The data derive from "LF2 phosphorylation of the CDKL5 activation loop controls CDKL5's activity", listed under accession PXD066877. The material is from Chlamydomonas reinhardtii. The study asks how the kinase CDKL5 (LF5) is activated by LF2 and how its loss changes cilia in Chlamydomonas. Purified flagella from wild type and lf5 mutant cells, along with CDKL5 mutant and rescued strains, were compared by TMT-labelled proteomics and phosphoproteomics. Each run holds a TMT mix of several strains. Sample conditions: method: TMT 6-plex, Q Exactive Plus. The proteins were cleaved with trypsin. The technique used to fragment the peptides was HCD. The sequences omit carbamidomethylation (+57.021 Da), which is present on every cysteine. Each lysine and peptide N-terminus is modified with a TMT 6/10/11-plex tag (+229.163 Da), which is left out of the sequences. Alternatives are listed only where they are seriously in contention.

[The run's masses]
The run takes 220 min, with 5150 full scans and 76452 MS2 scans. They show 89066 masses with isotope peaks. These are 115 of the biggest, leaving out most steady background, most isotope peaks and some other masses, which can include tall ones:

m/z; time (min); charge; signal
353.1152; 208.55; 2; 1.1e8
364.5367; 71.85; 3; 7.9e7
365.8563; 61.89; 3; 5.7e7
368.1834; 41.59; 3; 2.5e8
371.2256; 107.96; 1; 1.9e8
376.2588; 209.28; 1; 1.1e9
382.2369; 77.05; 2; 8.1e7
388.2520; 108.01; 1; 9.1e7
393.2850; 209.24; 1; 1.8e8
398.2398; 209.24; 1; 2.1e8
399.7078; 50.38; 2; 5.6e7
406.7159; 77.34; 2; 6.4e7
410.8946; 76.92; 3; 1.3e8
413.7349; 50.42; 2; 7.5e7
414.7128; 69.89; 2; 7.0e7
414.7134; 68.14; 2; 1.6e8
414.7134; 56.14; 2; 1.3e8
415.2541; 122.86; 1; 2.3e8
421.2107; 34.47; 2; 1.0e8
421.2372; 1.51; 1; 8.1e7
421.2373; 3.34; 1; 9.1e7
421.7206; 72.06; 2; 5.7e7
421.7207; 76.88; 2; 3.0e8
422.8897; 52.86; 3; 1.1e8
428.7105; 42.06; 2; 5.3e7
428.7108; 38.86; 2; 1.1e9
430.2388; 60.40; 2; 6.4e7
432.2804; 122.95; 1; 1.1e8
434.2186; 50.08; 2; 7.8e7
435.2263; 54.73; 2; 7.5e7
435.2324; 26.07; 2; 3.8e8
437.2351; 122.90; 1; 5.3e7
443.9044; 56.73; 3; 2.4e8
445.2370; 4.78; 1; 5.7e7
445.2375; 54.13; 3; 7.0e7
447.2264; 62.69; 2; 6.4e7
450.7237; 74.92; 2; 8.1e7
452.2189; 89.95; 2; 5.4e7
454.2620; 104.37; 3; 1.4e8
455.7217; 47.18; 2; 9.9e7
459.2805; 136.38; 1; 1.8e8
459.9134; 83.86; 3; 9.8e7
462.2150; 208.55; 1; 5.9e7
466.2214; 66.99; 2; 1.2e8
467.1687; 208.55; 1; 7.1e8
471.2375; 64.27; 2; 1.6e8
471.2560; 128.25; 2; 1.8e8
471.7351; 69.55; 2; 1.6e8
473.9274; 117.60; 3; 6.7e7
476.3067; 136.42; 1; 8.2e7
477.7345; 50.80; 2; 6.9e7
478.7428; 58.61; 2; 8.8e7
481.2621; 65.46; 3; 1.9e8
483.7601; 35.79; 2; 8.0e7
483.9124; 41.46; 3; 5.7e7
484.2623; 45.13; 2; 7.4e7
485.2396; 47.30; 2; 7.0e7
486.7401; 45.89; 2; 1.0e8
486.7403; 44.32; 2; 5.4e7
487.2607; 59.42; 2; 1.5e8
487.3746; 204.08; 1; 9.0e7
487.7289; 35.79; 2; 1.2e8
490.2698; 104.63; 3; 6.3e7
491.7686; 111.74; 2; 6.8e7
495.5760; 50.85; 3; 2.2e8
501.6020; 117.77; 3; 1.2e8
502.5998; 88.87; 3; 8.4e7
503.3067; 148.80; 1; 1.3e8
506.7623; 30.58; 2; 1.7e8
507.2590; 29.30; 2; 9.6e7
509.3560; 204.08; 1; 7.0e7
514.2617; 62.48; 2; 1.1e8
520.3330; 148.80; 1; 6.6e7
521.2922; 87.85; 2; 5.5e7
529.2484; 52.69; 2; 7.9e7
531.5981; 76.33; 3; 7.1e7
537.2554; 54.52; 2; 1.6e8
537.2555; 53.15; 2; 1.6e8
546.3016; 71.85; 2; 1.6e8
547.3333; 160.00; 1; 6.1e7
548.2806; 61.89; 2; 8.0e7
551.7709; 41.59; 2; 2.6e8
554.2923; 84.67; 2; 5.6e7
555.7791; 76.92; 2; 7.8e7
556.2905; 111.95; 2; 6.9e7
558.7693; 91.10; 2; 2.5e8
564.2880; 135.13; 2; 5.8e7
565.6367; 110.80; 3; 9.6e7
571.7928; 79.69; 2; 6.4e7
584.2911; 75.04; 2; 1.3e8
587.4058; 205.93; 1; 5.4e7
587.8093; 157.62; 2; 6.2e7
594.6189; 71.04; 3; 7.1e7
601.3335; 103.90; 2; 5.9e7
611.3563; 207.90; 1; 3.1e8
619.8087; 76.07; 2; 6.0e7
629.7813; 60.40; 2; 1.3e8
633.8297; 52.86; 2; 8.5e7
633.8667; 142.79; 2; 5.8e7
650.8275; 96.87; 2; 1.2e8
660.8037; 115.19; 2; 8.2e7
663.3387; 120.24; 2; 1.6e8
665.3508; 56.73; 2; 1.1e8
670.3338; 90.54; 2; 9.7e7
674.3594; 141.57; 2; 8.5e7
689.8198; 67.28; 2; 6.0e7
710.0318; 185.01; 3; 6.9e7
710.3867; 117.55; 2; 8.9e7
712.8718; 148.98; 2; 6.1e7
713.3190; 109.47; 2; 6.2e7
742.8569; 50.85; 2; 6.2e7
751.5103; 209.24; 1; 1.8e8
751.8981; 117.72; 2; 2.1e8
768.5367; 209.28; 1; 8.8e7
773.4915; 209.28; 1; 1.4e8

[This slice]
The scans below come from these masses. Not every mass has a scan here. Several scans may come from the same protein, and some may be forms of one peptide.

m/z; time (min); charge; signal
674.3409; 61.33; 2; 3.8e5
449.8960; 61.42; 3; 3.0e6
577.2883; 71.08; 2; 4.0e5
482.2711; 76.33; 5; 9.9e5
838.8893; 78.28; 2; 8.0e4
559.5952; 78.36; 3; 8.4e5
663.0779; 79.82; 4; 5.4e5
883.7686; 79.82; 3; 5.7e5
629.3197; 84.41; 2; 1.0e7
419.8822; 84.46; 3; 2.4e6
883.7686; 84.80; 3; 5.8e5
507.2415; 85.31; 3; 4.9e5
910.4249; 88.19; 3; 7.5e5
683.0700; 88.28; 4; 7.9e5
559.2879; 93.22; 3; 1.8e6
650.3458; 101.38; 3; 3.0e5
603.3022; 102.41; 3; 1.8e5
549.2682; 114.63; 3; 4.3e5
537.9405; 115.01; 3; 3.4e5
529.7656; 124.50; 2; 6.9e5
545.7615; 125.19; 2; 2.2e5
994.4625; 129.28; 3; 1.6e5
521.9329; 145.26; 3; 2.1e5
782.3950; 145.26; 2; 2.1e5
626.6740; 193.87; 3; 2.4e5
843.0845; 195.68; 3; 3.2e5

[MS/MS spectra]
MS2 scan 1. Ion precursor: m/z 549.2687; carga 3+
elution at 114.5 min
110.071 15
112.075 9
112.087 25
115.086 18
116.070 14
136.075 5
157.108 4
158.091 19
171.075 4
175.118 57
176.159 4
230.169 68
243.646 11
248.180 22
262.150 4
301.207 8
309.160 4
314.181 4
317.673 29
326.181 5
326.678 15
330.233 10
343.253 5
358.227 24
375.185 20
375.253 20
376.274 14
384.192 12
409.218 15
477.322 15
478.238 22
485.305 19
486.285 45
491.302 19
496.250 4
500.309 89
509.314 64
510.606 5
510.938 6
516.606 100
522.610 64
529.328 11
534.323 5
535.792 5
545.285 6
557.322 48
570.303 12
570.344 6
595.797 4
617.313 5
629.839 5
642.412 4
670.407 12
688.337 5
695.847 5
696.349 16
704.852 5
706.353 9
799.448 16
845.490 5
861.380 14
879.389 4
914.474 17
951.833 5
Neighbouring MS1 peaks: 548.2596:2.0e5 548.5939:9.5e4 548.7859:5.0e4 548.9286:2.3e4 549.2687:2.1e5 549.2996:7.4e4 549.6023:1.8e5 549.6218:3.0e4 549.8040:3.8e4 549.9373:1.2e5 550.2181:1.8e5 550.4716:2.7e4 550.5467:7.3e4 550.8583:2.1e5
Peak labels:
- y1 +R, 175.12
- y2 +S, 262.15
- y3 +F, 409.22
- b1 +Q, 358.23
- b2 +Q, 486.29
- b3 +A, 557.32
- b4 +L, 670.41
- b5 +E, 799.45
- b6 +D, 914.47
- b7 2+ +R, 535.79
- y1-H2O, 157.11
- y1-NH3, 158.09
- y4-H3PO4, 478.24
- y5-H3PO4 2+, 317.67
- y6-H3PO4 2+, 375.19
- y8-H3PO4 2+, 496.25
- y10-H3PO4 2+, 595.80
- b8-H3PO4 2+, 570.30
- a1, 330.23
- a3, 529.33
- a4, 642.41
- precursor-H3PO4 3+, 516.61
- immonium R-NH3, 112.09
- whole tag, 230.17
Matches:
  QQALEDRS[+79.9663]FSR (confident, 98%)
Protein: Uncharacterized protein (CHLRE_12g486700v5, A0A2K3D2E6)

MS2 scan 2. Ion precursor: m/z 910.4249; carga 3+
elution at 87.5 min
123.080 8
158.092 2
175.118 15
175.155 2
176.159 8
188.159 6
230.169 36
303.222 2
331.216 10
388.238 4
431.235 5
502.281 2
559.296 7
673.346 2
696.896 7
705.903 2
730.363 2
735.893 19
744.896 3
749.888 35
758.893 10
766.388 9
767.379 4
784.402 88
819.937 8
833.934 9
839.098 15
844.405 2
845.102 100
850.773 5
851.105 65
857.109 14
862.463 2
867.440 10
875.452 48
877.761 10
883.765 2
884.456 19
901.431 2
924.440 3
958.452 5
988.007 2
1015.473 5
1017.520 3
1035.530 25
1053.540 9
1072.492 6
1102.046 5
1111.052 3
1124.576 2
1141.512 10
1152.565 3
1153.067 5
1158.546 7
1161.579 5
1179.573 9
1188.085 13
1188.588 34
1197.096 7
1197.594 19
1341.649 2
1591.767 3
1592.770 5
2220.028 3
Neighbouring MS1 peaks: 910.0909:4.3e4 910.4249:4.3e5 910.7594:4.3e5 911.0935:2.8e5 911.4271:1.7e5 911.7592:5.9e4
Peak labels:
- y1 +R, 175.12
- y3 +QQ, 431.24
- y6 +PQQ, 784.40
- b1 +T, 331.22
- b2 +G, 388.24
- b4 +GG, 502.28
- b7 +GGG, 673.35
- b8 +G, 730.36
- b10 +GG, 844.41
- b11 +G, 901.43
- b12 +G, 958.45
- b13 +G, 1015.47
- b14 +G, 1072.49
- y1-NH3, 158.09
- y6-NH3, 767.38
- y7-H3PO4, 867.44
- y9-H3PO4, 1035.53
- y10-H3PO4 2+, 696.90
- b15-H3PO4, 1141.51
- b16-H3PO4 2+, 749.89
- b18-H3PO4 2+, 833.93
- b19-H3PO4 2+, 924.44
- a1, 303.22
- precursor-H3PO4 3+, 877.76
- whole tag, 230.17
Matches:
  TGGGGGGGGGGGGGS[+79.9663]KPAT[+79.9663]PQQQQR (confident, 99%)
Protein: Uncharacterized protein (CHLRE_15g639100v5, A0A2K3CWR1)

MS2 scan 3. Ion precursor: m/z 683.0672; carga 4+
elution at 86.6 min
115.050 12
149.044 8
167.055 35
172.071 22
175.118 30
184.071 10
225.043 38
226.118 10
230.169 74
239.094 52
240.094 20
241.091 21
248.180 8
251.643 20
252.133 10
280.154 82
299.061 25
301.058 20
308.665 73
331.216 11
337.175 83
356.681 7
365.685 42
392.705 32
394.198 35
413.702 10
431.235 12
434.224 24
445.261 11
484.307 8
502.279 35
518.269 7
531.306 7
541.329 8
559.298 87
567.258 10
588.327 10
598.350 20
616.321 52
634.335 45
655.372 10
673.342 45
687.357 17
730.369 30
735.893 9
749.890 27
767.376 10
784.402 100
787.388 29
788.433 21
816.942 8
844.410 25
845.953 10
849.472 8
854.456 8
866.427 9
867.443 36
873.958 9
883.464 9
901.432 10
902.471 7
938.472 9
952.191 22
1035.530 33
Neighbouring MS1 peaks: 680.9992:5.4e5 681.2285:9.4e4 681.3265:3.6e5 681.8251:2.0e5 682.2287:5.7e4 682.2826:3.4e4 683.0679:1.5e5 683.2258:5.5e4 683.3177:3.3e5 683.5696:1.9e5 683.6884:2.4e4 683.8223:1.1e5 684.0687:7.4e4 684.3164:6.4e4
The same neutral mass as scan 2, at another charge. The peaks in common include scan 2's b4, b7, b8, b10, b11, y1, y3 and y6.
Peak labels:
- y1 +R, 175.12
- y3 +QQ, 431.24
- y4 2+ +Q, 280.15
- y5 +Q, 687.36
- y6 +P, 784.40
- y6 2+, 392.71
- y9 2+ +PAT[+79.9663], 567.26
- b1 +T, 331.22
- b3 +GG, 445.26
- b4 +G, 502.28
- b5 +G, 559.30
- b6 +G, 616.32
- b7 +G, 673.34
- b8 +G, 730.37
- b9 +G, 787.39
- b10 +G, 844.41
- b11 +G, 901.43
- y6-NH3, 767.38
- y7-H3PO4, 867.44
- y7-H3PO4 2+, 434.22
- y8-H3PO4, 938.47
- y9-H3PO4, 1035.53
- y9-H3PO4 2+, 518.27
- b16-H3PO4 2+, 749.89
- a5, 531.31
- a6, 588.33
- GG internal, 115.05
- GGG internal, 172.07
- PQ internal, 226.12
- whole tag, 230.17
Matches:
  TGGGGGGGGGGGGGS[+79.9663]KPAT[+79.9663]PQQQQR (confident, 99%)
Protein: Uncharacterized protein (CHLRE_15g639100v5, A0A2K3CWR1)

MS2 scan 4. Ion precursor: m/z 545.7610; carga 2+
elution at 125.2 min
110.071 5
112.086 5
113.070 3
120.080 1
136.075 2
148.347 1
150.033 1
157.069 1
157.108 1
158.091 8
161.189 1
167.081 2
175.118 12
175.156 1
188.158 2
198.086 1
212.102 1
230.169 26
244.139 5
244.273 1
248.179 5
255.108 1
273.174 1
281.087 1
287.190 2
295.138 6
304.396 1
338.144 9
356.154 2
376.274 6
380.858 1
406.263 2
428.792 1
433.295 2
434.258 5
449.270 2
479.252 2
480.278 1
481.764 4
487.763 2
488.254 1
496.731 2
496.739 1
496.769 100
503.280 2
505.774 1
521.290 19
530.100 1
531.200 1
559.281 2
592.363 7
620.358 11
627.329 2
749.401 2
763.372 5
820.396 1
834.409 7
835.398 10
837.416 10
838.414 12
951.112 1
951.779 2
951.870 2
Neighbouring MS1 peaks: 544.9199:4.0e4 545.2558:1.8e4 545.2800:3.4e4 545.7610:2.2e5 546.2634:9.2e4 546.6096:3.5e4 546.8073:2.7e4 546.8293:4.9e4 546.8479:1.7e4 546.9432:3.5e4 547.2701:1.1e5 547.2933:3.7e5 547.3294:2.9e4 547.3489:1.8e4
Peak labels:
- y1 +R, 175.12
- b1 +G, 287.19
- b2 +F, 434.26
- b3 +S, 521.29
- b4 +V, 620.36
- b5 +E, 749.40
- y1-H2O, 157.11
- y1-NH3, 158.09
- y2-H3PO4, 244.14
- y5-H3PO4, 559.28
- b3-H2O, 503.28
- a2, 406.26
- a4, 592.36
- precursor-H3PO4 2+, 496.77
- immonium R-NH3, 112.09
- immonium F, 120.08
- whole tag, 230.17
Matches:
  GFSVES[+79.9663]R (confident, 99%)
Protein: Uncharacterized protein (CHLRE_12g486700v5, A0A2K3D2E6)

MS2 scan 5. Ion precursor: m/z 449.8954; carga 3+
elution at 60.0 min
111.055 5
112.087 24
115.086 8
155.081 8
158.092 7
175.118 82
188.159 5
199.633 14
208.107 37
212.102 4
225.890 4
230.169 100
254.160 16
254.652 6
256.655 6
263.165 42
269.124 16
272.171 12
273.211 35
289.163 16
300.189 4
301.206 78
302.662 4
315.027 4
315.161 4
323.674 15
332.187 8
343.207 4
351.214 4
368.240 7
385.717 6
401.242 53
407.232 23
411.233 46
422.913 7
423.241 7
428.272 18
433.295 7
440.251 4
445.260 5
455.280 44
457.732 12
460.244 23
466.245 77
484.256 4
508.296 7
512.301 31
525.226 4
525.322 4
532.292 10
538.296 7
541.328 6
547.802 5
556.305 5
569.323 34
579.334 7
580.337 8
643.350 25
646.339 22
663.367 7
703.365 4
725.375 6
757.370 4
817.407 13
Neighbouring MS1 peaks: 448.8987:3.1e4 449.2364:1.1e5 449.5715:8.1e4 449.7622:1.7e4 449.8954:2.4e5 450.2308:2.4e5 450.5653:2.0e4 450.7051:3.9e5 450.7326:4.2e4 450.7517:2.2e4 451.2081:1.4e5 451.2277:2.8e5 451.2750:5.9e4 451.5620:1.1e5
Peak labels:
- y1 +R, 175.12
- y3 +PR, 428.27
- y4 +P, 525.32
- y4 2+, 263.17
- b1 +A, 301.21
- b3 +PG, 455.28
- b4 +G, 512.30
- b5 +G, 569.32
- y1-NH3, 158.09
- y4-NH3, 508.30
- y4-NH3 2+, 254.65
- b7-H3PO4, 725.38
- b10-H3PO4 2+, 538.30
- a1, 273.21
- a5, 541.33
- PGG internal, 212.10
- PGGG internal, 269.12
- PPR internal, 351.21
- immonium R-NH3, 112.09
- whole tag, 230.17
Matches:
  APGGGSS[+79.9663]PPRR (probable, 85%)
  APGGGS[+79.9663]SPPRR (unlikely, 10%)
These differ only in where the modification sits.
Protein: Uncharacterized protein (CHLRE_15g639100v5, A0A2K3CWR1)

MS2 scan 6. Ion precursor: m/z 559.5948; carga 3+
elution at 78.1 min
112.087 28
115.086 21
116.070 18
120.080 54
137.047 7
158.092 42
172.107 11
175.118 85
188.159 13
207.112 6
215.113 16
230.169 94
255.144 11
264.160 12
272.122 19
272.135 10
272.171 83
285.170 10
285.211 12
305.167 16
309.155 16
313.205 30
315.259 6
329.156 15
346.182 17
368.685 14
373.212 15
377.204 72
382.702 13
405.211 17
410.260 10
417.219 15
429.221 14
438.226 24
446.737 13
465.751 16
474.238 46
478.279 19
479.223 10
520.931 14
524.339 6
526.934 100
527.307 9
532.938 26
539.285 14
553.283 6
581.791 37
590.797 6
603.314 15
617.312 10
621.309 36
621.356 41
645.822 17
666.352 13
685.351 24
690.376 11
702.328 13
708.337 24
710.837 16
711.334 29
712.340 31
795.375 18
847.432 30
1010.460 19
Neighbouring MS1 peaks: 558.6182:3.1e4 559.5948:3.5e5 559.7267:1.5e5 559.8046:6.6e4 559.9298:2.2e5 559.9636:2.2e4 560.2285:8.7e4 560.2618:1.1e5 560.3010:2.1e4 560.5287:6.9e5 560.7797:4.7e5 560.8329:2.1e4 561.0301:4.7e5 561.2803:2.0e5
Peak labels:
- y1 +R, 175.12
- y4 +GGG, 346.18
- y5 +A, 417.22
- y6 +G, 474.24
- y7 +F, 621.31
- y8 +S, 708.34
- y9 +S, 795.38
- y12 +GGT, 1010.46
- y1-NH3, 158.09
- y2-NH3, 215.11
- y3-NH3, 272.14
- y4-NH3, 329.16
- b4-H3PO4 2+, 285.17
- b10-H3PO4 2+, 553.28
- b11-H3PO4 2+, 581.79
- b12-H3PO4 2+, 617.31
- b13-H3PO4 2+, 645.82
- precursor-H3PO4 3+, 526.93
- immonium R-NH3, 112.09
- immonium F, 120.08
- whole tag, 230.17
Matches:
  GGS[+79.9663]RGGTSSFGAGGGR (probable, 95%)
Protein: Uncharacterized protein (CHLRE_12g486700v5, A0A2K3D2E6)

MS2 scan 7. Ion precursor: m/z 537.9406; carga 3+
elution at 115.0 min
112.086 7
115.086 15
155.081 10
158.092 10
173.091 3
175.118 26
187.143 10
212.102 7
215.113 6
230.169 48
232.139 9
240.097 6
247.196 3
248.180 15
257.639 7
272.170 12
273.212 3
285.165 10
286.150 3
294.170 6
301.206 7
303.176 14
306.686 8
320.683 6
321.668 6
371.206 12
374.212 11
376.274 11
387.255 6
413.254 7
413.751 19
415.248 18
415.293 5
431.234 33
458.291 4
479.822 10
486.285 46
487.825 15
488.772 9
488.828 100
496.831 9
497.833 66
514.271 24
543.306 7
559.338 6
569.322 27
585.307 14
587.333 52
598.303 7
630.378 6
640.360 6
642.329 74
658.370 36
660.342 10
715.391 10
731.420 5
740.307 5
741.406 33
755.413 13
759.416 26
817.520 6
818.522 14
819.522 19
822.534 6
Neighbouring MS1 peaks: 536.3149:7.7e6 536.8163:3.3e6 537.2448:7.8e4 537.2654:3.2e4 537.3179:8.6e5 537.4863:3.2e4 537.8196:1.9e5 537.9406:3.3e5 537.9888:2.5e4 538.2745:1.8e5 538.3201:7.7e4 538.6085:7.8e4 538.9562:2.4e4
Peak labels:
- y1 +R, 175.12
- y2 +G, 232.14
- y3 +A, 303.18
- y4 +A, 374.21
- y5 +G, 431.23
- y8 +GAT[+79.9663], 740.31
- b3 +GGA, 415.25
- b4 +A, 486.29
- b5 +T, 587.33
- b6 +A, 658.37
- b7 +T, 759.42
- y1-NH3, 158.09
- y2-NH3, 215.11
- y3-H2O, 285.17
- y3-NH3, 286.15
- y6-H3PO4, 514.27
- y6-H3PO4 2+, 257.64
- y7-H3PO4, 585.31
- y8-H3PO4, 642.33
- y8-H3PO4 2+, 321.67
- y9-H3PO4, 755.41
- b5-H2O, 569.32
- b6-H2O, 640.36
- b7-H2O, 741.41
- a3, 387.26
- a4, 458.29
- a5, 559.34
- a6, 630.38
- a7, 731.42
- AT-H2O internal, 155.08
- AT internal, 173.09
- immonium R-NH3, 112.09
- whole tag, 230.17
Matches:
  GGAATATLGAT[+79.9663]GAAGR (confident, 99%)
Protein: Uncharacterized protein (CHLRE_14g617250v5, A8HNU2)

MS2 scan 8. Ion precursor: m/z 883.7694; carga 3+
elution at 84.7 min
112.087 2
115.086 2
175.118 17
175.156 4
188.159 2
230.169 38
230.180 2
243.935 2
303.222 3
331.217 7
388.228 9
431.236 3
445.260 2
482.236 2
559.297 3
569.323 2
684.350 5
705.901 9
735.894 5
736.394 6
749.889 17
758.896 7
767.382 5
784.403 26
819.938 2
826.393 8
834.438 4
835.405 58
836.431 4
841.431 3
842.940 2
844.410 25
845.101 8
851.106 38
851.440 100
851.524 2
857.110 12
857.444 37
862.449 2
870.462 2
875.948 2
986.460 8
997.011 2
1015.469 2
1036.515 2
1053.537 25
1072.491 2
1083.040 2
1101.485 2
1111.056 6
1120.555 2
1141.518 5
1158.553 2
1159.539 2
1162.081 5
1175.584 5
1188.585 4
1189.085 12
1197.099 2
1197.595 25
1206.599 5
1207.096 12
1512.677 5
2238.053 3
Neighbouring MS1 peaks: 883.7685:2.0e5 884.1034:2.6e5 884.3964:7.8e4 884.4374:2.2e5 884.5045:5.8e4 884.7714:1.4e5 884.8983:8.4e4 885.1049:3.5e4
Compared with scan 3, this peptide measures about 79.95 Da lighter. The peaks in common include that scan's b1, b3, b5, b10, y1, y3 and y6.
Peak labels:
- y1 +R, 175.12
- y3 +QQ, 431.24
- y6 +PQQ, 784.40
- y9 +PAT, 1053.54
- y10 2+ +K, 705.90
- b1 +T, 331.22
- b3 +GG, 445.26
- b5 +GG, 559.30
- b10, 844.41
- b13 +GGG, 1015.47
- b14 +G, 1072.49
- y6-NH3, 767.38
- y9-NH3, 1036.52
- y24-H3PO4 2+, 1111.06
- b10-H2O, 826.39
- b15-H3PO4, 1141.52
- b16-H3PO4 2+, 749.89
- b21-H3PO4 2+, 997.01
- b24-H3PO4 2+, 1189.09
- a1, 303.22
- precursor-H3PO4 3+, 851.11
- PQQQ internal, 482.24
- immonium R-NH3, 112.09
- whole tag, 230.17
- precursor-H3PO4 3+ isotope, 851.44
Matches:
  TGGGGGGGGGGGGGS[+79.9663]KPATPQQQQR (confident, 98%)
Protein: Uncharacterized protein (CHLRE_15g639100v5, A0A2K3CWR1)

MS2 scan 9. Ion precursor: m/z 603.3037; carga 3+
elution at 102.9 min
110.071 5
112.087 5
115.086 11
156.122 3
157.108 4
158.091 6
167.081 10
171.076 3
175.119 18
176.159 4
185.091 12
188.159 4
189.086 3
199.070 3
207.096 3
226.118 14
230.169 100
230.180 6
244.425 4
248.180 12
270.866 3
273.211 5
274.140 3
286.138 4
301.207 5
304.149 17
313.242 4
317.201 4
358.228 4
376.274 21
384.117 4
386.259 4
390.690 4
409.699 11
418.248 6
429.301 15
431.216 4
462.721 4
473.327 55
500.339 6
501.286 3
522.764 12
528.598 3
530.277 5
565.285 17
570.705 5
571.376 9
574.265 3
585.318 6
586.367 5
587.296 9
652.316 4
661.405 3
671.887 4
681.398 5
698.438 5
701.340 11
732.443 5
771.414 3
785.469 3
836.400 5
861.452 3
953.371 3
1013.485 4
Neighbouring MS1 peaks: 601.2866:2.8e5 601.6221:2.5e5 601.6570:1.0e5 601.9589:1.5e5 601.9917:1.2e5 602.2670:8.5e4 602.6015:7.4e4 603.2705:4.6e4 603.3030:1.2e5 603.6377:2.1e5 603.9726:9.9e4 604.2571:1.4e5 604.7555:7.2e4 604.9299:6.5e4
Peak labels:
- y2 +ST, 207.10
- y3 +P, 304.15
- y4 +K, 661.41
- y5 +A, 732.44
- b1 +S, 317.20
- b2 +T, 418.25
- b3 +M[+15.9949], 565.29
- b4 +S, 652.32
- y2-H2O, 189.09
- y3-H2O, 286.14
- y6-H2O, 785.47
- b3-CH4SO, 501.29
- b6-H3PO4, 836.40
- whole tag, 230.17
Matches:
  STM[+15.9949]STT[+79.9663]AAAKPST (possible, 50%)
  STM[+15.9949]ST[+79.9663]TAAAKPST (unlikely, 35%)
These differ only in where the modification sits.
Protein: Uncharacterized protein (CHLRE_14g617250v5, A8HNU2)

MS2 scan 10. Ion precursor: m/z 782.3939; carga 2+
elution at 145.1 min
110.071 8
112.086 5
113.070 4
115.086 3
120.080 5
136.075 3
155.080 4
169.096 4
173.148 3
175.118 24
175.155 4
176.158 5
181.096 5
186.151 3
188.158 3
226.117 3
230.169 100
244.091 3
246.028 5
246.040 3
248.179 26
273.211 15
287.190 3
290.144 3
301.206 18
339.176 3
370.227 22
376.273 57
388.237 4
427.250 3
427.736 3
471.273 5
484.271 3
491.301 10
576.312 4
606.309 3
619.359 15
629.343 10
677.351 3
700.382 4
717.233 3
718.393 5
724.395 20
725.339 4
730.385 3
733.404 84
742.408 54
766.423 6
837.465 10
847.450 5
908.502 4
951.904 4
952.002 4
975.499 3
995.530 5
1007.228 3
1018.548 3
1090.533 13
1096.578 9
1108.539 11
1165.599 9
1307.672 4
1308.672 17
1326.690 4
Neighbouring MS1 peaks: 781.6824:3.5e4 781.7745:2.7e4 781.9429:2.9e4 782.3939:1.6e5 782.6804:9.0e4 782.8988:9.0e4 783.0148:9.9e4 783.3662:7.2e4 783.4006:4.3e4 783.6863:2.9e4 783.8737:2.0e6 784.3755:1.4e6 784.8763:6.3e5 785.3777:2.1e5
Peak labels:
- y1 +K, 376.27
- y2 +D, 491.30
- y3 +Q, 619.36
- y4 +F, 766.42
- y5 +A, 837.47
- y6 +A, 908.50
- y7 +S, 995.53
- y8 +T, 1096.58
- b1 +A, 301.21
- y9-H3PO4, 1165.60
- b2-H3PO4, 370.23
- b3-H3PO4, 471.27
- b5-H3PO4, 629.34
- b6-H3PO4, 700.38
- b7-H3PO4, 847.45
- b8-H3PO4, 975.50
- b9-H3PO4, 1090.53
- a1, 273.21
- precursor-H3PO4 2+, 733.40
- QD internal, 244.09
- immonium F, 120.08
- whole tag, 230.17
Matches:
  AS[+79.9663]TSAAFQDK (likely, 80%)
  AST[+79.9663]SAAFQDK (unlikely, 15%)
These differ only in where the modification sits.
Protein: Uncharacterized protein (CHLRE_12g486700v5, A0A2K3D2E6)

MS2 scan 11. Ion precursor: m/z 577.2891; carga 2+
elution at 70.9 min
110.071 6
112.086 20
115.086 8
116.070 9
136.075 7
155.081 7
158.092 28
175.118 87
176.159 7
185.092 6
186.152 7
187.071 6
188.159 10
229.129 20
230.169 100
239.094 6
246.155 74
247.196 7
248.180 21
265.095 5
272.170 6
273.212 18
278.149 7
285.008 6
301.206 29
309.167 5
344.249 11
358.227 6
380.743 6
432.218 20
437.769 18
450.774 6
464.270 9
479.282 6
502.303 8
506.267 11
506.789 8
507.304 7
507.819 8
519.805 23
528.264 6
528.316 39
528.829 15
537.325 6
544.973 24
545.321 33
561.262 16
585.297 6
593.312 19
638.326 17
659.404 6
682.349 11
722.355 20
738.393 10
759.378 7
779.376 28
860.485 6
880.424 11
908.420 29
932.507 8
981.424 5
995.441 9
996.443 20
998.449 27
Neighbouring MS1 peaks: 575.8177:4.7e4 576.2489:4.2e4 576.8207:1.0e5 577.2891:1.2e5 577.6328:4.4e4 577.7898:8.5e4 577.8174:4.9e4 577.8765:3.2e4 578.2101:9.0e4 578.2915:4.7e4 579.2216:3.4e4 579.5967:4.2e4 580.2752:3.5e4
Peak labels:
- y1 +R, 175.12
- y2 +A, 246.16
- y4 +GE, 432.22
- y5 +E, 561.26
- b1 +A, 301.21
- b2 +Y, 464.27
- b3 +E, 593.31
- b4 +E, 722.36
- b5 +G, 779.38
- b6 +E, 908.42
- y1-NH3, 158.09
- y2-NH3, 229.13
- a1, 273.21
- a6, 880.42
- immonium R-NH3, 112.09
- immonium Y, 136.08
- whole tag, 230.17
Matches:
  AYEEGEAR (confident, 99%)
Protein: Uncharacterized protein (CHLRE_15g639100v5, A0A2K3CWR1)

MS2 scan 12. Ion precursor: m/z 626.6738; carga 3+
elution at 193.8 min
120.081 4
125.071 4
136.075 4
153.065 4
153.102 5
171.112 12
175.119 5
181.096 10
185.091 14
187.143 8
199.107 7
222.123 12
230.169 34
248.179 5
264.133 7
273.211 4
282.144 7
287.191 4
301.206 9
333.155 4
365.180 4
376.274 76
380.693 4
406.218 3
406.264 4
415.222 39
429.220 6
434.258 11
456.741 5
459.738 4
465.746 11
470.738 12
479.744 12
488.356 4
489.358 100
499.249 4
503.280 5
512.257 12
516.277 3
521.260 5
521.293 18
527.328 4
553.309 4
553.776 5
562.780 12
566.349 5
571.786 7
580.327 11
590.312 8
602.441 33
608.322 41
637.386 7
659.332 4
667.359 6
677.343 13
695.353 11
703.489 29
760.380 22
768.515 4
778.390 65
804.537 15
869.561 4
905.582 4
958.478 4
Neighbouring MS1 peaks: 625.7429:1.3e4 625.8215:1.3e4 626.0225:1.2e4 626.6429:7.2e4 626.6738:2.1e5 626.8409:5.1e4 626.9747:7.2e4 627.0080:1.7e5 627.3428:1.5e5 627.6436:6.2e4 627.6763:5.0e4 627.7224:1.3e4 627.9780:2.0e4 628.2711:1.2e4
Peak labels:
- y1 +K, 376.27
- y2 +L, 489.36
- y3 +L, 602.44
- y4 +T, 703.49
- y5 +T, 804.54
- y6 +T, 905.58
- b1 +G, 287.19
- b2 +F, 434.26
- b3 +S, 521.29
- b4 +S, 608.32
- b5 +S, 695.35
- b3-H2O, 503.28
- b4-H2O, 590.31
- b5-H2O, 677.34
- b6-H3PO4, 778.39
- a2, 406.26
- a4, 580.33
- a5, 667.36
- PT-CO internal, 171.11
- PT-H2O internal, 181.10
- PT internal, 199.11
- immonium F, 120.08
- whole tag, 230.17
Matches:
  GFSSST[+79.9663]PTTTLLK (confident, 98%)
Protein: Uncharacterized protein (CHLRE_14g617250v5, A8HNU2)

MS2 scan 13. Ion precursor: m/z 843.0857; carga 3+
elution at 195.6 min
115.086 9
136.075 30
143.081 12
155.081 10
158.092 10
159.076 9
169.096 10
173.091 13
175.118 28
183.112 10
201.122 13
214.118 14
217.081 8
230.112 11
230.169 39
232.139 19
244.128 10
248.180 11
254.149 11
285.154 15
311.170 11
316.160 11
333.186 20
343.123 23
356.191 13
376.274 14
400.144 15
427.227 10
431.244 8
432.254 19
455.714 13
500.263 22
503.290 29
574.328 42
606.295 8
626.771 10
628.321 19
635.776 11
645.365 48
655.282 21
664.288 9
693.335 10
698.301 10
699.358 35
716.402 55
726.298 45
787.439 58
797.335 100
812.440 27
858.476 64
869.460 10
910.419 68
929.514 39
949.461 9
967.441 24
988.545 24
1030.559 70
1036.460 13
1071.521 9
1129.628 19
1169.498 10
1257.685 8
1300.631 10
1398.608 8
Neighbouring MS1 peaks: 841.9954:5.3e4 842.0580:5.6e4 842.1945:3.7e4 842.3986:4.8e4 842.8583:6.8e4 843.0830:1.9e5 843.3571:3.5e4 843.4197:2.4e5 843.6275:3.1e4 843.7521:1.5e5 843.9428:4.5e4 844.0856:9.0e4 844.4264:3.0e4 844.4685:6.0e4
Peak labels:
- y1 +R, 175.12
- y2 +G, 232.14
- y3 +T, 333.19
- y4 +V, 432.25
- y5 +A, 503.29
- y6 +A, 574.33
- y7 +A, 645.37
- y8 +A, 716.40
- y9 +A, 787.44
- y10 +A, 858.48
- y11 +A, 929.51
- y12 +T, 1030.56
- y13 +V, 1129.63
- y15 +GA, 1257.69
- b2 +SN, 431.24
- b5 +S[+79.9663]GA, 726.30
- b6 +A, 797.34
- b7 +L, 910.42
- b8 +G, 967.44
- b10 +SD, 1169.50
- b13 +TGA, 1398.61
- y1-NH3, 158.09
- y3-NH3, 316.16
- b3-H3PO4, 500.26
- b5-H3PO4, 628.32
- b6-H3PO4, 699.36
- b7-H3PO4, 812.44
- b8-H3PO4, 869.46
- b9-H2O, 1036.46
- b10-H3PO4, 1071.52
- b13-H3PO4, 1300.63
- a5, 698.30
- AA-CO internal, 115.09
- AA internal, 143.08
- TA-H2O internal, 155.08
- TG internal, 159.08
- TA internal, 173.09
- VT-H2O internal, 183.11
- VT internal, 201.12
- AAA internal, 214.12
- DT internal, 217.08
- TGA internal, 230.11
- TAA internal, 244.13
- AAAA internal, 285.15
- whole tag, 230.17
Matches:
  SNS[+79.9663]GAALGSDTGAVTAAAAAAAVTGR (probable, 95%)
Protein: Uncharacterized protein (CHLRE_16g683707v5, A0A2K3CW20)

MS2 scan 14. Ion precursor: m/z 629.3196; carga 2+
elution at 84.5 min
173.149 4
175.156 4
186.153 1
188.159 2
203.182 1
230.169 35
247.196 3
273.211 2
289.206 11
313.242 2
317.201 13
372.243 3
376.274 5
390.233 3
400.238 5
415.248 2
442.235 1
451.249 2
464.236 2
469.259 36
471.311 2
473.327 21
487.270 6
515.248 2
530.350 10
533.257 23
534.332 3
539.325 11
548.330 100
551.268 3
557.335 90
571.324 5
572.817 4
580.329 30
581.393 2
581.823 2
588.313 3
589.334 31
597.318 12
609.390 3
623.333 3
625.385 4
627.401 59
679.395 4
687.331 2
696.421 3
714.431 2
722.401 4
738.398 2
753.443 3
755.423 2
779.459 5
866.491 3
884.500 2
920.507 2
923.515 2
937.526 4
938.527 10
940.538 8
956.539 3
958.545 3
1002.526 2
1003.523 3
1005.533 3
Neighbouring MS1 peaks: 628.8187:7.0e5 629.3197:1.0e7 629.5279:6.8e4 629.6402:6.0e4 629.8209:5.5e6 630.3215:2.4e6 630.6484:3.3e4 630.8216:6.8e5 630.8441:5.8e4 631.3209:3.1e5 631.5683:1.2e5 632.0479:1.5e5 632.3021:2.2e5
Peak labels:
- y1 +K, 376.27
- y2 +P, 473.33
- y3 +G, 530.35
- y4 +P, 627.40
- b1 +S, 317.20
- b2 +M[+15.9949], 464.24
- y4-H2O, 609.39
- y5-H3PO4, 696.42
- b2-CH4SO, 400.24
- b3-H3PO4, 533.26
- b5-H3PO4, 687.33
- a1, 289.21
- precursor-H3PO4 2+, 580.33
- precursor-CH4SO 2+, 597.32
- whole tag, 230.17
Matches:
  SM[+15.9949]S[+79.9663]PGPK (confident, 99%)
Protein: Uncharacterized protein (CHLRE_15g639100v5, A0A2K3CWR1)

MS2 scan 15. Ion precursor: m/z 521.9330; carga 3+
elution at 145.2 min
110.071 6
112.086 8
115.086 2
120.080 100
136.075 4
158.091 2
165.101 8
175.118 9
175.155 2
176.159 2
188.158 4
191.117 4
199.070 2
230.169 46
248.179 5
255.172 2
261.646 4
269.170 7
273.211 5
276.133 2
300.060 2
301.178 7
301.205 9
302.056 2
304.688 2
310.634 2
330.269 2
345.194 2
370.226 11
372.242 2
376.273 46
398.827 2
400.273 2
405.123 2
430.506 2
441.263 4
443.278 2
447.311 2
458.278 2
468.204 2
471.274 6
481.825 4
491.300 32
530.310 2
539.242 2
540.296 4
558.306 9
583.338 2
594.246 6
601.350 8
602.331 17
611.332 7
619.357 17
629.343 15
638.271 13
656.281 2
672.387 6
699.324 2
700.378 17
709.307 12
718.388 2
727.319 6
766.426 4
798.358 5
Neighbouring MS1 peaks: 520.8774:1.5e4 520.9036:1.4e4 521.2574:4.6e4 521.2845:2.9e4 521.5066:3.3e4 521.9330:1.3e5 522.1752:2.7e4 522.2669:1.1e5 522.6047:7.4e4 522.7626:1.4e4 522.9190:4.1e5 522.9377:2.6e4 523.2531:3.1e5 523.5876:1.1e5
Peak labels:
- y1 +K, 376.27
- y2 +D, 491.30
- y3 +Q, 619.36
- y4 +F, 766.43
- b1 +A, 301.21
- b2 +S[+79.9663], 468.20
- b4 +TS, 656.28
- b5 +A, 727.32
- b6 +A, 798.36
- y3-H2O, 601.35
- y3-NH3, 602.33
- y3-H2O 2+, 301.18
- b2-H3PO4, 370.23
- b3-H3PO4, 471.27
- b4-H3PO4, 558.31
- b4-H2O, 638.27
- b5-H3PO4, 629.34
- b5-H2O, 709.31
- b6-H3PO4, 700.38
- a1, 273.21
- a5, 699.32
- FQ internal, 276.13
- immonium F, 120.08
- whole tag, 230.17
Matches:
  AS[+79.9663]TSAAFQDK (confident, 98%)
Protein: Uncharacterized protein (CHLRE_12g486700v5, A0A2K3D2E6)

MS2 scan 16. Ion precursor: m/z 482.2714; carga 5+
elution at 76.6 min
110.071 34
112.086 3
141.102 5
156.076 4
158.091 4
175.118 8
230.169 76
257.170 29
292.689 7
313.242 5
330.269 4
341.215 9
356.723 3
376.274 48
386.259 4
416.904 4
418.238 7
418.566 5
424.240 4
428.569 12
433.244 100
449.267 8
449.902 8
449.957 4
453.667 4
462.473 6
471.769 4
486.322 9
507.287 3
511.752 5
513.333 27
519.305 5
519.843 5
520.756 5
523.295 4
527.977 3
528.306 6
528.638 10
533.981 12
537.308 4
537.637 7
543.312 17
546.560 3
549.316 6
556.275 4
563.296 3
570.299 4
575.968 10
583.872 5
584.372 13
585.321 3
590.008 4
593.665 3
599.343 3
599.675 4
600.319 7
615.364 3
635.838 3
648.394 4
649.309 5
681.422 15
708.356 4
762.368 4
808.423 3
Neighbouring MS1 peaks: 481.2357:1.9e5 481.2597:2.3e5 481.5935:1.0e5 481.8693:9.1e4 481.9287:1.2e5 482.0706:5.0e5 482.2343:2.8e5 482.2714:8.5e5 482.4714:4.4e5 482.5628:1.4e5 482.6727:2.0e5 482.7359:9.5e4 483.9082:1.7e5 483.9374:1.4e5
Peak labels:
- y1 +K, 376.27
- y2 +H, 513.33
- y2 2+, 257.17
- y3 +A, 584.37
- y3 2+, 292.69
- y4 +P, 681.42
- y4 2+, 341.22
- y5 2+ +K, 519.84
- y7 2+ +GA, 583.87
- y8 2+ +E, 648.39
- b6 2+, 520.76
- b7 2+ +A, 556.28
- b9 2+ +EG, 649.31
- b11 3+ +AK, 575.97
- b4-H3PO4 2+, 356.72
- b6-H3PO4 2+, 471.77
- b6-H2O 2+, 511.75
- b7-H3PO4 2+, 507.29
- b9-H3PO4 2+, 600.32
- b10-H3PO4 2+, 635.84
- precursor-H3PO4 5+, 462.47
- GAK internal, 486.32
- EGAK internal, 615.36
- immonium H, 110.07
- immonium R-NH3, 112.09
- whole tag, 230.17
Matches:
  RRTS[+79.9663]ETAEGAKPAHK at M+1 (likely, 65%)
  RRT[+79.9663]SETAEGAKPAHK at M+1 (unlikely, 25%)
These differ only in where the modification sits.
Protein: Uncharacterized protein (CHLRE_15g639100v5, A0A2K3CWR1)

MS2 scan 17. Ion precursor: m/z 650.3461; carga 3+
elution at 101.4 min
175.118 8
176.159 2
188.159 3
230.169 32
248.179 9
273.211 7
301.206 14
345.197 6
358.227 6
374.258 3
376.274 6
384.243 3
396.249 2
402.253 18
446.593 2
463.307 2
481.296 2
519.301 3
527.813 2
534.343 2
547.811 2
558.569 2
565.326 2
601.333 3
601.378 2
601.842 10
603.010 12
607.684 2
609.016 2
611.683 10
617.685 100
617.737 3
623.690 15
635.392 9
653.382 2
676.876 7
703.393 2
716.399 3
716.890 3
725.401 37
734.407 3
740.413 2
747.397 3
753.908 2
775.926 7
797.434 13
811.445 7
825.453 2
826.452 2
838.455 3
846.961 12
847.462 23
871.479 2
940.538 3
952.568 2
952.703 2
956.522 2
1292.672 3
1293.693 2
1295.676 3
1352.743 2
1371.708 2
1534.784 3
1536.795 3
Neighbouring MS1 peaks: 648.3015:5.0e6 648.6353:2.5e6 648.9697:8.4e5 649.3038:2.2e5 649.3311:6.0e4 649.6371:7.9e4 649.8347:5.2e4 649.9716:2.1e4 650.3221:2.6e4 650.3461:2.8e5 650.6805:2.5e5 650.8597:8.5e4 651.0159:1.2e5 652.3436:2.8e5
Peak labels:
- y1 +K, 376.27
- y2 +S, 463.31
- y3 +A, 534.34
- y4 +T, 635.39
- y5 2+ +R, 396.25
- b1 +A, 301.21
- b2 +T, 402.25
- b5 +PPG, 653.38
- b6 +S, 740.41
- b7 +G, 797.43
- y8-H3PO4 2+, 527.81
- y12-H3PO4, 1352.74
- y12-H3PO4 2+, 676.88
- y13-H3PO4 2+, 725.40
- y14-H3PO4 2+, 775.93
- b2-H2O, 384.24
- b3-H2O, 481.30
- a1, 273.21
- a2, 374.26
- precursor-H3PO4 3+, 617.69
- whole tag, 230.17
Matches:
  ATPPGSGPPS[+79.9663]RTASK (confident, 98%)
Protein: Uncharacterized protein (CHLRE_15g639100v5, A0A2K3CWR1)

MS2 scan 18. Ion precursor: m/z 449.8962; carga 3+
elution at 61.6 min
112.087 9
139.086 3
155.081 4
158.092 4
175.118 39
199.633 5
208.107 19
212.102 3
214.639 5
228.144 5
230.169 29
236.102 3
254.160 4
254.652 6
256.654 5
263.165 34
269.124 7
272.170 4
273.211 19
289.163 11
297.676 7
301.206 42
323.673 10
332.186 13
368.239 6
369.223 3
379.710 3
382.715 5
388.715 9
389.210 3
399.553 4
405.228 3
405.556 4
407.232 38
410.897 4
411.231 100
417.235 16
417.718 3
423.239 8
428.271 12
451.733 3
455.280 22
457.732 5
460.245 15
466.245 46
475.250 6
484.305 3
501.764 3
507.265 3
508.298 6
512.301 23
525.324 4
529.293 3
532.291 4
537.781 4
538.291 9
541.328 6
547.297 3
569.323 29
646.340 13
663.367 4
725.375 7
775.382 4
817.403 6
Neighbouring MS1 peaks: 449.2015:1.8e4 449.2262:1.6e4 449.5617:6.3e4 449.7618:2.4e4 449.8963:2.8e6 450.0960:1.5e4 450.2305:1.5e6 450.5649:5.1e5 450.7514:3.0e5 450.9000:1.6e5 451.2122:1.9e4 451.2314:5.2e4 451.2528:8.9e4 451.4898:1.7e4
Same precursor as scan 5, but 2 min later. Recurring here: scan 5's b1, b3, b4, b5, y1, y3, y4 and y4 2+.
Peak labels:
- y1 +R, 175.12
- y3 +PR, 428.27
- y3 2+, 214.64
- y4 +P, 525.32
- y4 2+, 263.17
- b1 +A, 301.21
- b3 +PG, 455.28
- b4 +G, 512.30
- b5 +G, 569.32
- y1-NH3, 158.09
- y4-NH3, 508.30
- y4-NH3 2+, 254.65
- y5-H3PO4 2+, 297.68
- y10-H3PO4 2+, 475.25
- b7-H3PO4, 725.38
- b10-H3PO4 2+, 538.29
- a1, 273.21
- a4, 484.31
- a5, 541.33
- precursor-H3PO4 3+, 417.24
- PGG internal, 212.10
- PGGG internal, 269.12
- immonium R-NH3, 112.09
- whole tag, 230.17
Matches:
  APGGGSS[+79.9663]PPRR (confident, 98%)
Protein: Uncharacterized protein (CHLRE_15g639100v5, A0A2K3CWR1)

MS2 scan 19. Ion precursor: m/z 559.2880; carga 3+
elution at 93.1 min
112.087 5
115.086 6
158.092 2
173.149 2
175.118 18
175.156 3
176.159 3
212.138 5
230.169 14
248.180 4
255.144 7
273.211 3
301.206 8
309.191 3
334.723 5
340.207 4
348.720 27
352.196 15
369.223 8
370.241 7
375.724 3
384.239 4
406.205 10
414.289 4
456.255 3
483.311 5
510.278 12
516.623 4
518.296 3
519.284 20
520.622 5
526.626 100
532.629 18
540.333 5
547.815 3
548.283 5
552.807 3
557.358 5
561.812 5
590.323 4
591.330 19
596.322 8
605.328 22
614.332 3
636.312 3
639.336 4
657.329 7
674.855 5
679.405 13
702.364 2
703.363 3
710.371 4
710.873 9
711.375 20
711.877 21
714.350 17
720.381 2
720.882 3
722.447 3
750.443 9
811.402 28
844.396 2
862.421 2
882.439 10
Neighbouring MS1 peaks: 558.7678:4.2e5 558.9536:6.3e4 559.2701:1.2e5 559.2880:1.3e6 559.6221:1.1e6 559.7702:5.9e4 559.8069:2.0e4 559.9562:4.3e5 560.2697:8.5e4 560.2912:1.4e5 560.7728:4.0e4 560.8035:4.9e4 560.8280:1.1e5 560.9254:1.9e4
Peak labels:
- y1 +R, 175.12
- y3 +PP, 369.22
- y4 +S, 456.26
- y7 +GGS, 657.33
- y8 +G, 714.35
- y9 +P, 811.40
- y9 2+, 406.21
- y10 +A, 882.44
- y12 2+ +GR, 548.28
- b1 +A, 301.21
- b2 +I, 414.29
- y1-NH3, 158.09
- y2-NH3, 255.14
- y3-NH3, 352.20
- y14-H3PO4 2+, 639.34
- b3-H3PO4, 483.31
- b4-H3PO4, 540.33
- b5-H3PO4 2+, 348.72
- b6-H3PO4 2+, 384.24
- b10-H3PO4 2+, 518.30
- b11-H3PO4 2+, 561.81
- b12-H3PO4 2+, 605.33
- a1, 273.21
- precursor-H3PO4 3+, 526.63
- immonium R-NH3, 112.09
- whole tag, 230.17
Matches:
  AIS[+79.9663]GRAPGGGSSPPR (confident, 99%)
Protein: Uncharacterized protein (CHLRE_15g639100v5, A0A2K3CWR1)

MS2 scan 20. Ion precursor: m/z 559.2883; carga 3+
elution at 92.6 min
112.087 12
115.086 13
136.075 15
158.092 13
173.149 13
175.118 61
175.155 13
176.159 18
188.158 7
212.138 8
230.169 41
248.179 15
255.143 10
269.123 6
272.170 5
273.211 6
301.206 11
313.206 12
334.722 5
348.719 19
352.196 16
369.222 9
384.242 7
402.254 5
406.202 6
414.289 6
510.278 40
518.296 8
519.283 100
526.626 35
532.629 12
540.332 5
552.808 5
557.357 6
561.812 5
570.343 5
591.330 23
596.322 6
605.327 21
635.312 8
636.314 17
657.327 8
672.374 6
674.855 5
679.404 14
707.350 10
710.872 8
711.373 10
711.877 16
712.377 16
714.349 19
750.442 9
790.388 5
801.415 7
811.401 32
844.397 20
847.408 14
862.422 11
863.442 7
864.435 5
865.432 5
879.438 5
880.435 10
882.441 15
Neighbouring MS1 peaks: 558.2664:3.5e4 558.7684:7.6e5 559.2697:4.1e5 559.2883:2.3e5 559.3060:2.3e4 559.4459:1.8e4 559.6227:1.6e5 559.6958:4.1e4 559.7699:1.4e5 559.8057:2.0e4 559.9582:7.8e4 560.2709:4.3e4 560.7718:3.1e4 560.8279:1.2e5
The same precursor as scan 19. Recurring here: that scan's b2, y1, y3, y7, y8, y9, y9 2+ and y10.
Peak labels:
- y1 +R, 175.12
- y2 +P, 272.17
- y3 +P, 369.22
- y7, 657.33
- y8 +G, 714.35
- y9 +P, 811.40
- y9 2+, 406.20
- y10 +A, 882.44
- b1 +A, 301.21
- b2 +I, 414.29
- y1-NH3, 158.09
- y2-NH3, 255.14
- y3-NH3, 352.20
- y10-H2O, 864.44
- b4-H3PO4, 540.33
- b5-H3PO4 2+, 348.72
- b6-H3PO4 2+, 384.24
- b10-H3PO4 2+, 518.30
- b11-H3PO4 2+, 561.81
- b12-H3PO4 2+, 605.33
- a1, 273.21
- precursor-H3PO4 3+, 526.63
- PGGG internal, 269.12
- immonium R-NH3, 112.09
- whole tag, 230.17
- y10-H2O isotope, 865.43
Matches:
  AIS[+79.9663]GRAPGGGSSPPR (confident, 99%)
Protein: Uncharacterized protein (CHLRE_15g639100v5, A0A2K3CWR1)

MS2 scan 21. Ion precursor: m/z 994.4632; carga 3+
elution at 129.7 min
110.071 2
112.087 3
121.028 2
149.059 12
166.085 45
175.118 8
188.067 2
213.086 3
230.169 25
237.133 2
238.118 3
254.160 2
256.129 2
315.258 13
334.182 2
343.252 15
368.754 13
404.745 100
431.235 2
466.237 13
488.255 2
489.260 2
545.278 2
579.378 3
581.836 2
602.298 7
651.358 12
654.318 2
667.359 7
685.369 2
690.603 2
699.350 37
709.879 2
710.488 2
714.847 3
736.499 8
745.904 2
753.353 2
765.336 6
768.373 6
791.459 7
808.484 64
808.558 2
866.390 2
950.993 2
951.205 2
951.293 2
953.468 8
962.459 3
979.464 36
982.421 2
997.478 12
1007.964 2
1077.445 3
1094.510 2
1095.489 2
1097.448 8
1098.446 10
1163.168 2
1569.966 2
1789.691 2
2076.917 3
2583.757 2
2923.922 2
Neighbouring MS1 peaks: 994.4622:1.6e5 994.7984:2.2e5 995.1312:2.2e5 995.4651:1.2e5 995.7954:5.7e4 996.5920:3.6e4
Peak labels:
- y1 +R, 175.12
- y5, 431.24
- y6 +G, 488.26
- y7 +G, 545.28
- y8 +G, 602.30
- y9 +P, 699.35
- y12 +PNS[+79.9663], 1077.45
- b1 +I, 343.25
- b5, 808.48
- b5 2+, 404.75
- b13 2+, 709.88
- y10-H3PO4, 768.37
- y12-H3PO4, 979.46
- b3-NH3, 579.38
- b5-NH3, 791.46
- a1, 315.26
- PD internal, 213.09
- PAS-H2O internal, 238.12
- PR internal, 254.16
- PAS internal, 256.13
- PRPD internal, 466.24
- immonium R-NH3, 112.09
- whole tag, 230.17
Matches:
  IPRPDPPASGGGSAAGGDDPNS[+79.9663]PGGGAGGAR (probable, 90%)
Protein: Uncharacterized protein (CHLRE_15g639100v5, A0A2K3CWR1)

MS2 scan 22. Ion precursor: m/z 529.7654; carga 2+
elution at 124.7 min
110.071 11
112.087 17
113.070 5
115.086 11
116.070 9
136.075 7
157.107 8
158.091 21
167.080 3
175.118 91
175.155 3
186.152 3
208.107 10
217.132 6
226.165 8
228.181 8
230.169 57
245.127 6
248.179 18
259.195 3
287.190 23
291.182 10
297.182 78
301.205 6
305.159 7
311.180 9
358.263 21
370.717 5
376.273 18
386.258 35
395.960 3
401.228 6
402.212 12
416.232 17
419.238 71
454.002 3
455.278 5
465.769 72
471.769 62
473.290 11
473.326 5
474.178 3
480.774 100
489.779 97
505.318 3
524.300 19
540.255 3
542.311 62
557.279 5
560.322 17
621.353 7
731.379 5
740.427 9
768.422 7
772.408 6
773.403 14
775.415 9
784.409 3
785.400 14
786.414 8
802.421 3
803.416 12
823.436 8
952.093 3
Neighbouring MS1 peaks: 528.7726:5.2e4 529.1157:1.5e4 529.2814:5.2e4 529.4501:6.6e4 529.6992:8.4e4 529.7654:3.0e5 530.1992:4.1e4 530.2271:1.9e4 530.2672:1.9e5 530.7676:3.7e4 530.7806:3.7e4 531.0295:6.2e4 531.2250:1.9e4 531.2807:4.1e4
Peak labels:
- y1 +R, 175.12
- y3 +PF, 419.24
- b1 +G, 287.19
- b2 +V, 386.26
- b3 +S, 473.29
- y1-H2O, 157.11
- y1-NH3, 158.09
- y2-NH3, 305.16
- y3-H2O, 401.23
- y3-NH3, 402.21
- b3-H2O, 455.28
- b4-H3PO4, 542.31
- a1, 259.20
- a2, 358.26
- precursor-H3PO4 2+, 480.77
- immonium R-NH3, 112.09
- whole tag, 230.17
Matches:
  GVSS[+79.9663]PFR (possible, 45%)
Protein: Uncharacterized protein (CHLRE_12g486700v5, A0A2K3D2E6), if the peptide is right

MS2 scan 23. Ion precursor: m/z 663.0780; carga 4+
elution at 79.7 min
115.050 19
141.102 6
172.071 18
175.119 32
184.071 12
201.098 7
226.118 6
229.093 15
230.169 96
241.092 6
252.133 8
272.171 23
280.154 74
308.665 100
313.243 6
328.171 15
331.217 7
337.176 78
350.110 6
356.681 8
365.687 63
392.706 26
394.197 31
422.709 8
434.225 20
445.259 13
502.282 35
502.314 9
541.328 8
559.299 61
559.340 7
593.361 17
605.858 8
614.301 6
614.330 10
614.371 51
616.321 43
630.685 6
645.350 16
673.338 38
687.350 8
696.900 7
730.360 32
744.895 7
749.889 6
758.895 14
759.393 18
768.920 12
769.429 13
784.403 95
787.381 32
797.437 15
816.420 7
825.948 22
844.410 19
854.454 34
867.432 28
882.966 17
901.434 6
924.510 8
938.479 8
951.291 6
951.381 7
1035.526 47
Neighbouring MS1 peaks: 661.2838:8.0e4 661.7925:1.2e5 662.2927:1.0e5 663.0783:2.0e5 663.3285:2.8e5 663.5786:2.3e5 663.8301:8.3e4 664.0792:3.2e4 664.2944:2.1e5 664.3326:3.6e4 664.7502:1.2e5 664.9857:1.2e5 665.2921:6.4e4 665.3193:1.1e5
Same neutral mass as scan 8, at another charge, but 5 min earlier. A modification may sit on another residue here, which would move the fragments between the two sites. Shared peaks include that scan's b1, b3, b5, b10, y1 and y6.
Peak labels:
- y1 +R, 175.12
- y4 2+ +QQQ, 280.15
- y5 +Q, 687.35
- y6 +P, 784.40
- y6 2+, 392.71
- b1 +T, 331.22
- b3 +GG, 445.26
- b4 +G, 502.28
- b5 +G, 559.30
- b6 +G, 616.32
- b7 +G, 673.34
- b8 +G, 730.36
- b9 +G, 787.38
- b10 +G, 844.41
- b11 +G, 901.43
- b16 2+, 758.90
- y7-H3PO4, 867.43
- y7-H3PO4 2+, 434.23
- y8-H3PO4, 938.48
- y9-H3PO4, 1035.53
- y10-H3PO4 2+, 696.90
- y12-H3PO4 2+, 768.92
- y13-H3PO4 2+, 797.44
- y14-H3PO4 2+, 825.95
- y15-H3PO4 2+, 854.45
- y16-H3PO4 2+, 882.97
- b16-H2O 2+, 749.89
- a7, 645.35
- a9, 759.39
- GG internal, 115.05
- GGG internal, 172.07
- PQ internal, 226.12
- GGGG internal, 229.09
- PAT[+79.9663] internal, 350.11
- GSK internal, 502.31
- GGSK internal, 559.34
- whole tag, 230.17
- y12-H3PO4 2+ isotope, 769.43
Matches:
  TGGGGGGGGGGGGGSKPAT[+79.9663]PQQQQR (confident, 99%)
Protein: Uncharacterized protein (CHLRE_15g639100v5, A0A2K3CWR1)

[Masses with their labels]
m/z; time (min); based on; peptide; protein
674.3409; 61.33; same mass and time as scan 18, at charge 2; APGGGSS[+79.9663]PPRR; Uncharacterized protein (A0A2K3CWR1)
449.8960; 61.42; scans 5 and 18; APGGGSS[+79.9663]PPRR; Uncharacterized protein (A0A2K3CWR1)
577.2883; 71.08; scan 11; AYEEGEAR; Uncharacterized protein (A0A2K3CWR1)
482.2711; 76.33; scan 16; RRTS[+79.9663]ETAEGAKPAHK at M+1 (site uncertain); Uncharacterized protein (A0A2K3CWR1)
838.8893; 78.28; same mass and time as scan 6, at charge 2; GGS[+79.9663]RGGTSSFGAGGGR; Uncharacterized protein (A0A2K3D2E6)
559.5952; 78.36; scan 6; GGS[+79.9663]RGGTSSFGAGGGR; Uncharacterized protein (A0A2K3D2E6)
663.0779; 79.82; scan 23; TGGGGGGGGGGGGGSKPAT[+79.9663]PQQQQR; Uncharacterized protein (A0A2K3CWR1)
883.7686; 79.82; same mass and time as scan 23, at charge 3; TGGGGGGGGGGGGGSKPAT[+79.9663]PQQQQR; Uncharacterized protein (A0A2K3CWR1)
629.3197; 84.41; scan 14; SM[+15.9949]S[+79.9663]PGPK; Uncharacterized protein (A0A2K3CWR1)
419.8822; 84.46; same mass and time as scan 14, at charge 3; SM[+15.9949]S[+79.9663]PGPK; Uncharacterized protein (A0A2K3CWR1)
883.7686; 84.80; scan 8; TGGGGGGGGGGGGGS[+79.9663]KPATPQQQQR; Uncharacterized protein (A0A2K3CWR1)
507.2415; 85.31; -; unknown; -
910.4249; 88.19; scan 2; TGGGGGGGGGGGGGS[+79.9663]KPAT[+79.9663]PQQQQR; Uncharacterized protein (A0A2K3CWR1)
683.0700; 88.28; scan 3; TGGGGGGGGGGGGGS[+79.9663]KPAT[+79.9663]PQQQQR; Uncharacterized protein (A0A2K3CWR1)
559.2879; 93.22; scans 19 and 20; AIS[+79.9663]GRAPGGGSSPPR; Uncharacterized protein (A0A2K3CWR1)
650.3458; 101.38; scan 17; ATPPGSGPPS[+79.9663]RTASK; Uncharacterized protein (A0A2K3CWR1)
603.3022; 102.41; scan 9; STM[+15.9949]STT[+79.9663]AAAKPST (site uncertain); Uncharacterized protein (A8HNU2)
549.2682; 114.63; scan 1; QQALEDRS[+79.9663]FSR; Uncharacterized protein (A0A2K3D2E6)
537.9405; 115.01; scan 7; GGAATATLGAT[+79.9663]GAAGR; Uncharacterized protein (A8HNU2)
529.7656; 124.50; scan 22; GVSS[+79.9663]PFR (only a guess); Uncharacterized protein (A0A2K3D2E6), if the peptide is right
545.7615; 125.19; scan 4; GFSVES[+79.9663]R; Uncharacterized protein (A0A2K3D2E6)
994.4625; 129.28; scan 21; IPRPDPPASGGGSAAGGDDPNS[+79.9663]PGGGAGGAR; Uncharacterized protein (A0A2K3CWR1)
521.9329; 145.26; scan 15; AS[+79.9663]TSAAFQDK; Uncharacterized protein (A0A2K3D2E6)
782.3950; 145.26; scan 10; AS[+79.9663]TSAAFQDK (site uncertain); Uncharacterized protein (A0A2K3D2E6)
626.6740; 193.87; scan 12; GFSSST[+79.9663]PTTTLLK; Uncharacterized protein (A8HNU2)
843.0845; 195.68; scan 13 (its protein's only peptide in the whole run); SNS[+79.9663]GAALGSDTGAVTAAAAAAAVTGR; Uncharacterized protein (A0A2K3CW20) (rests on one peptide)

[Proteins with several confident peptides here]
- Scans 1, 4, 6, 10 and 15: 4 peptides of Uncharacterized protein (CHLRE_12g486700v5, A0A2K3D2E6). These scans cover residues 50-56, 118-138 and 220-235 of its 384 residues. Scan 22 may belong here too.
- Scans 2, 3, 5, 8, 11, 14, 16, 17, 18, 19, 20, 21 and 23: 8 peptides of Uncharacterized protein (CHLRE_15g639100v5, A0A2K3CWR1). These scans cover residues 33-47, 166-190, 219-233, 295-332, 473-480 and 520-535 of its 1070 residues.
- Scans 7, 9 and 12: 3 peptides of Uncharacterized protein (CHLRE_14g617250v5, A8HNU2). These scans cover residues 146-187 of its 187 residues.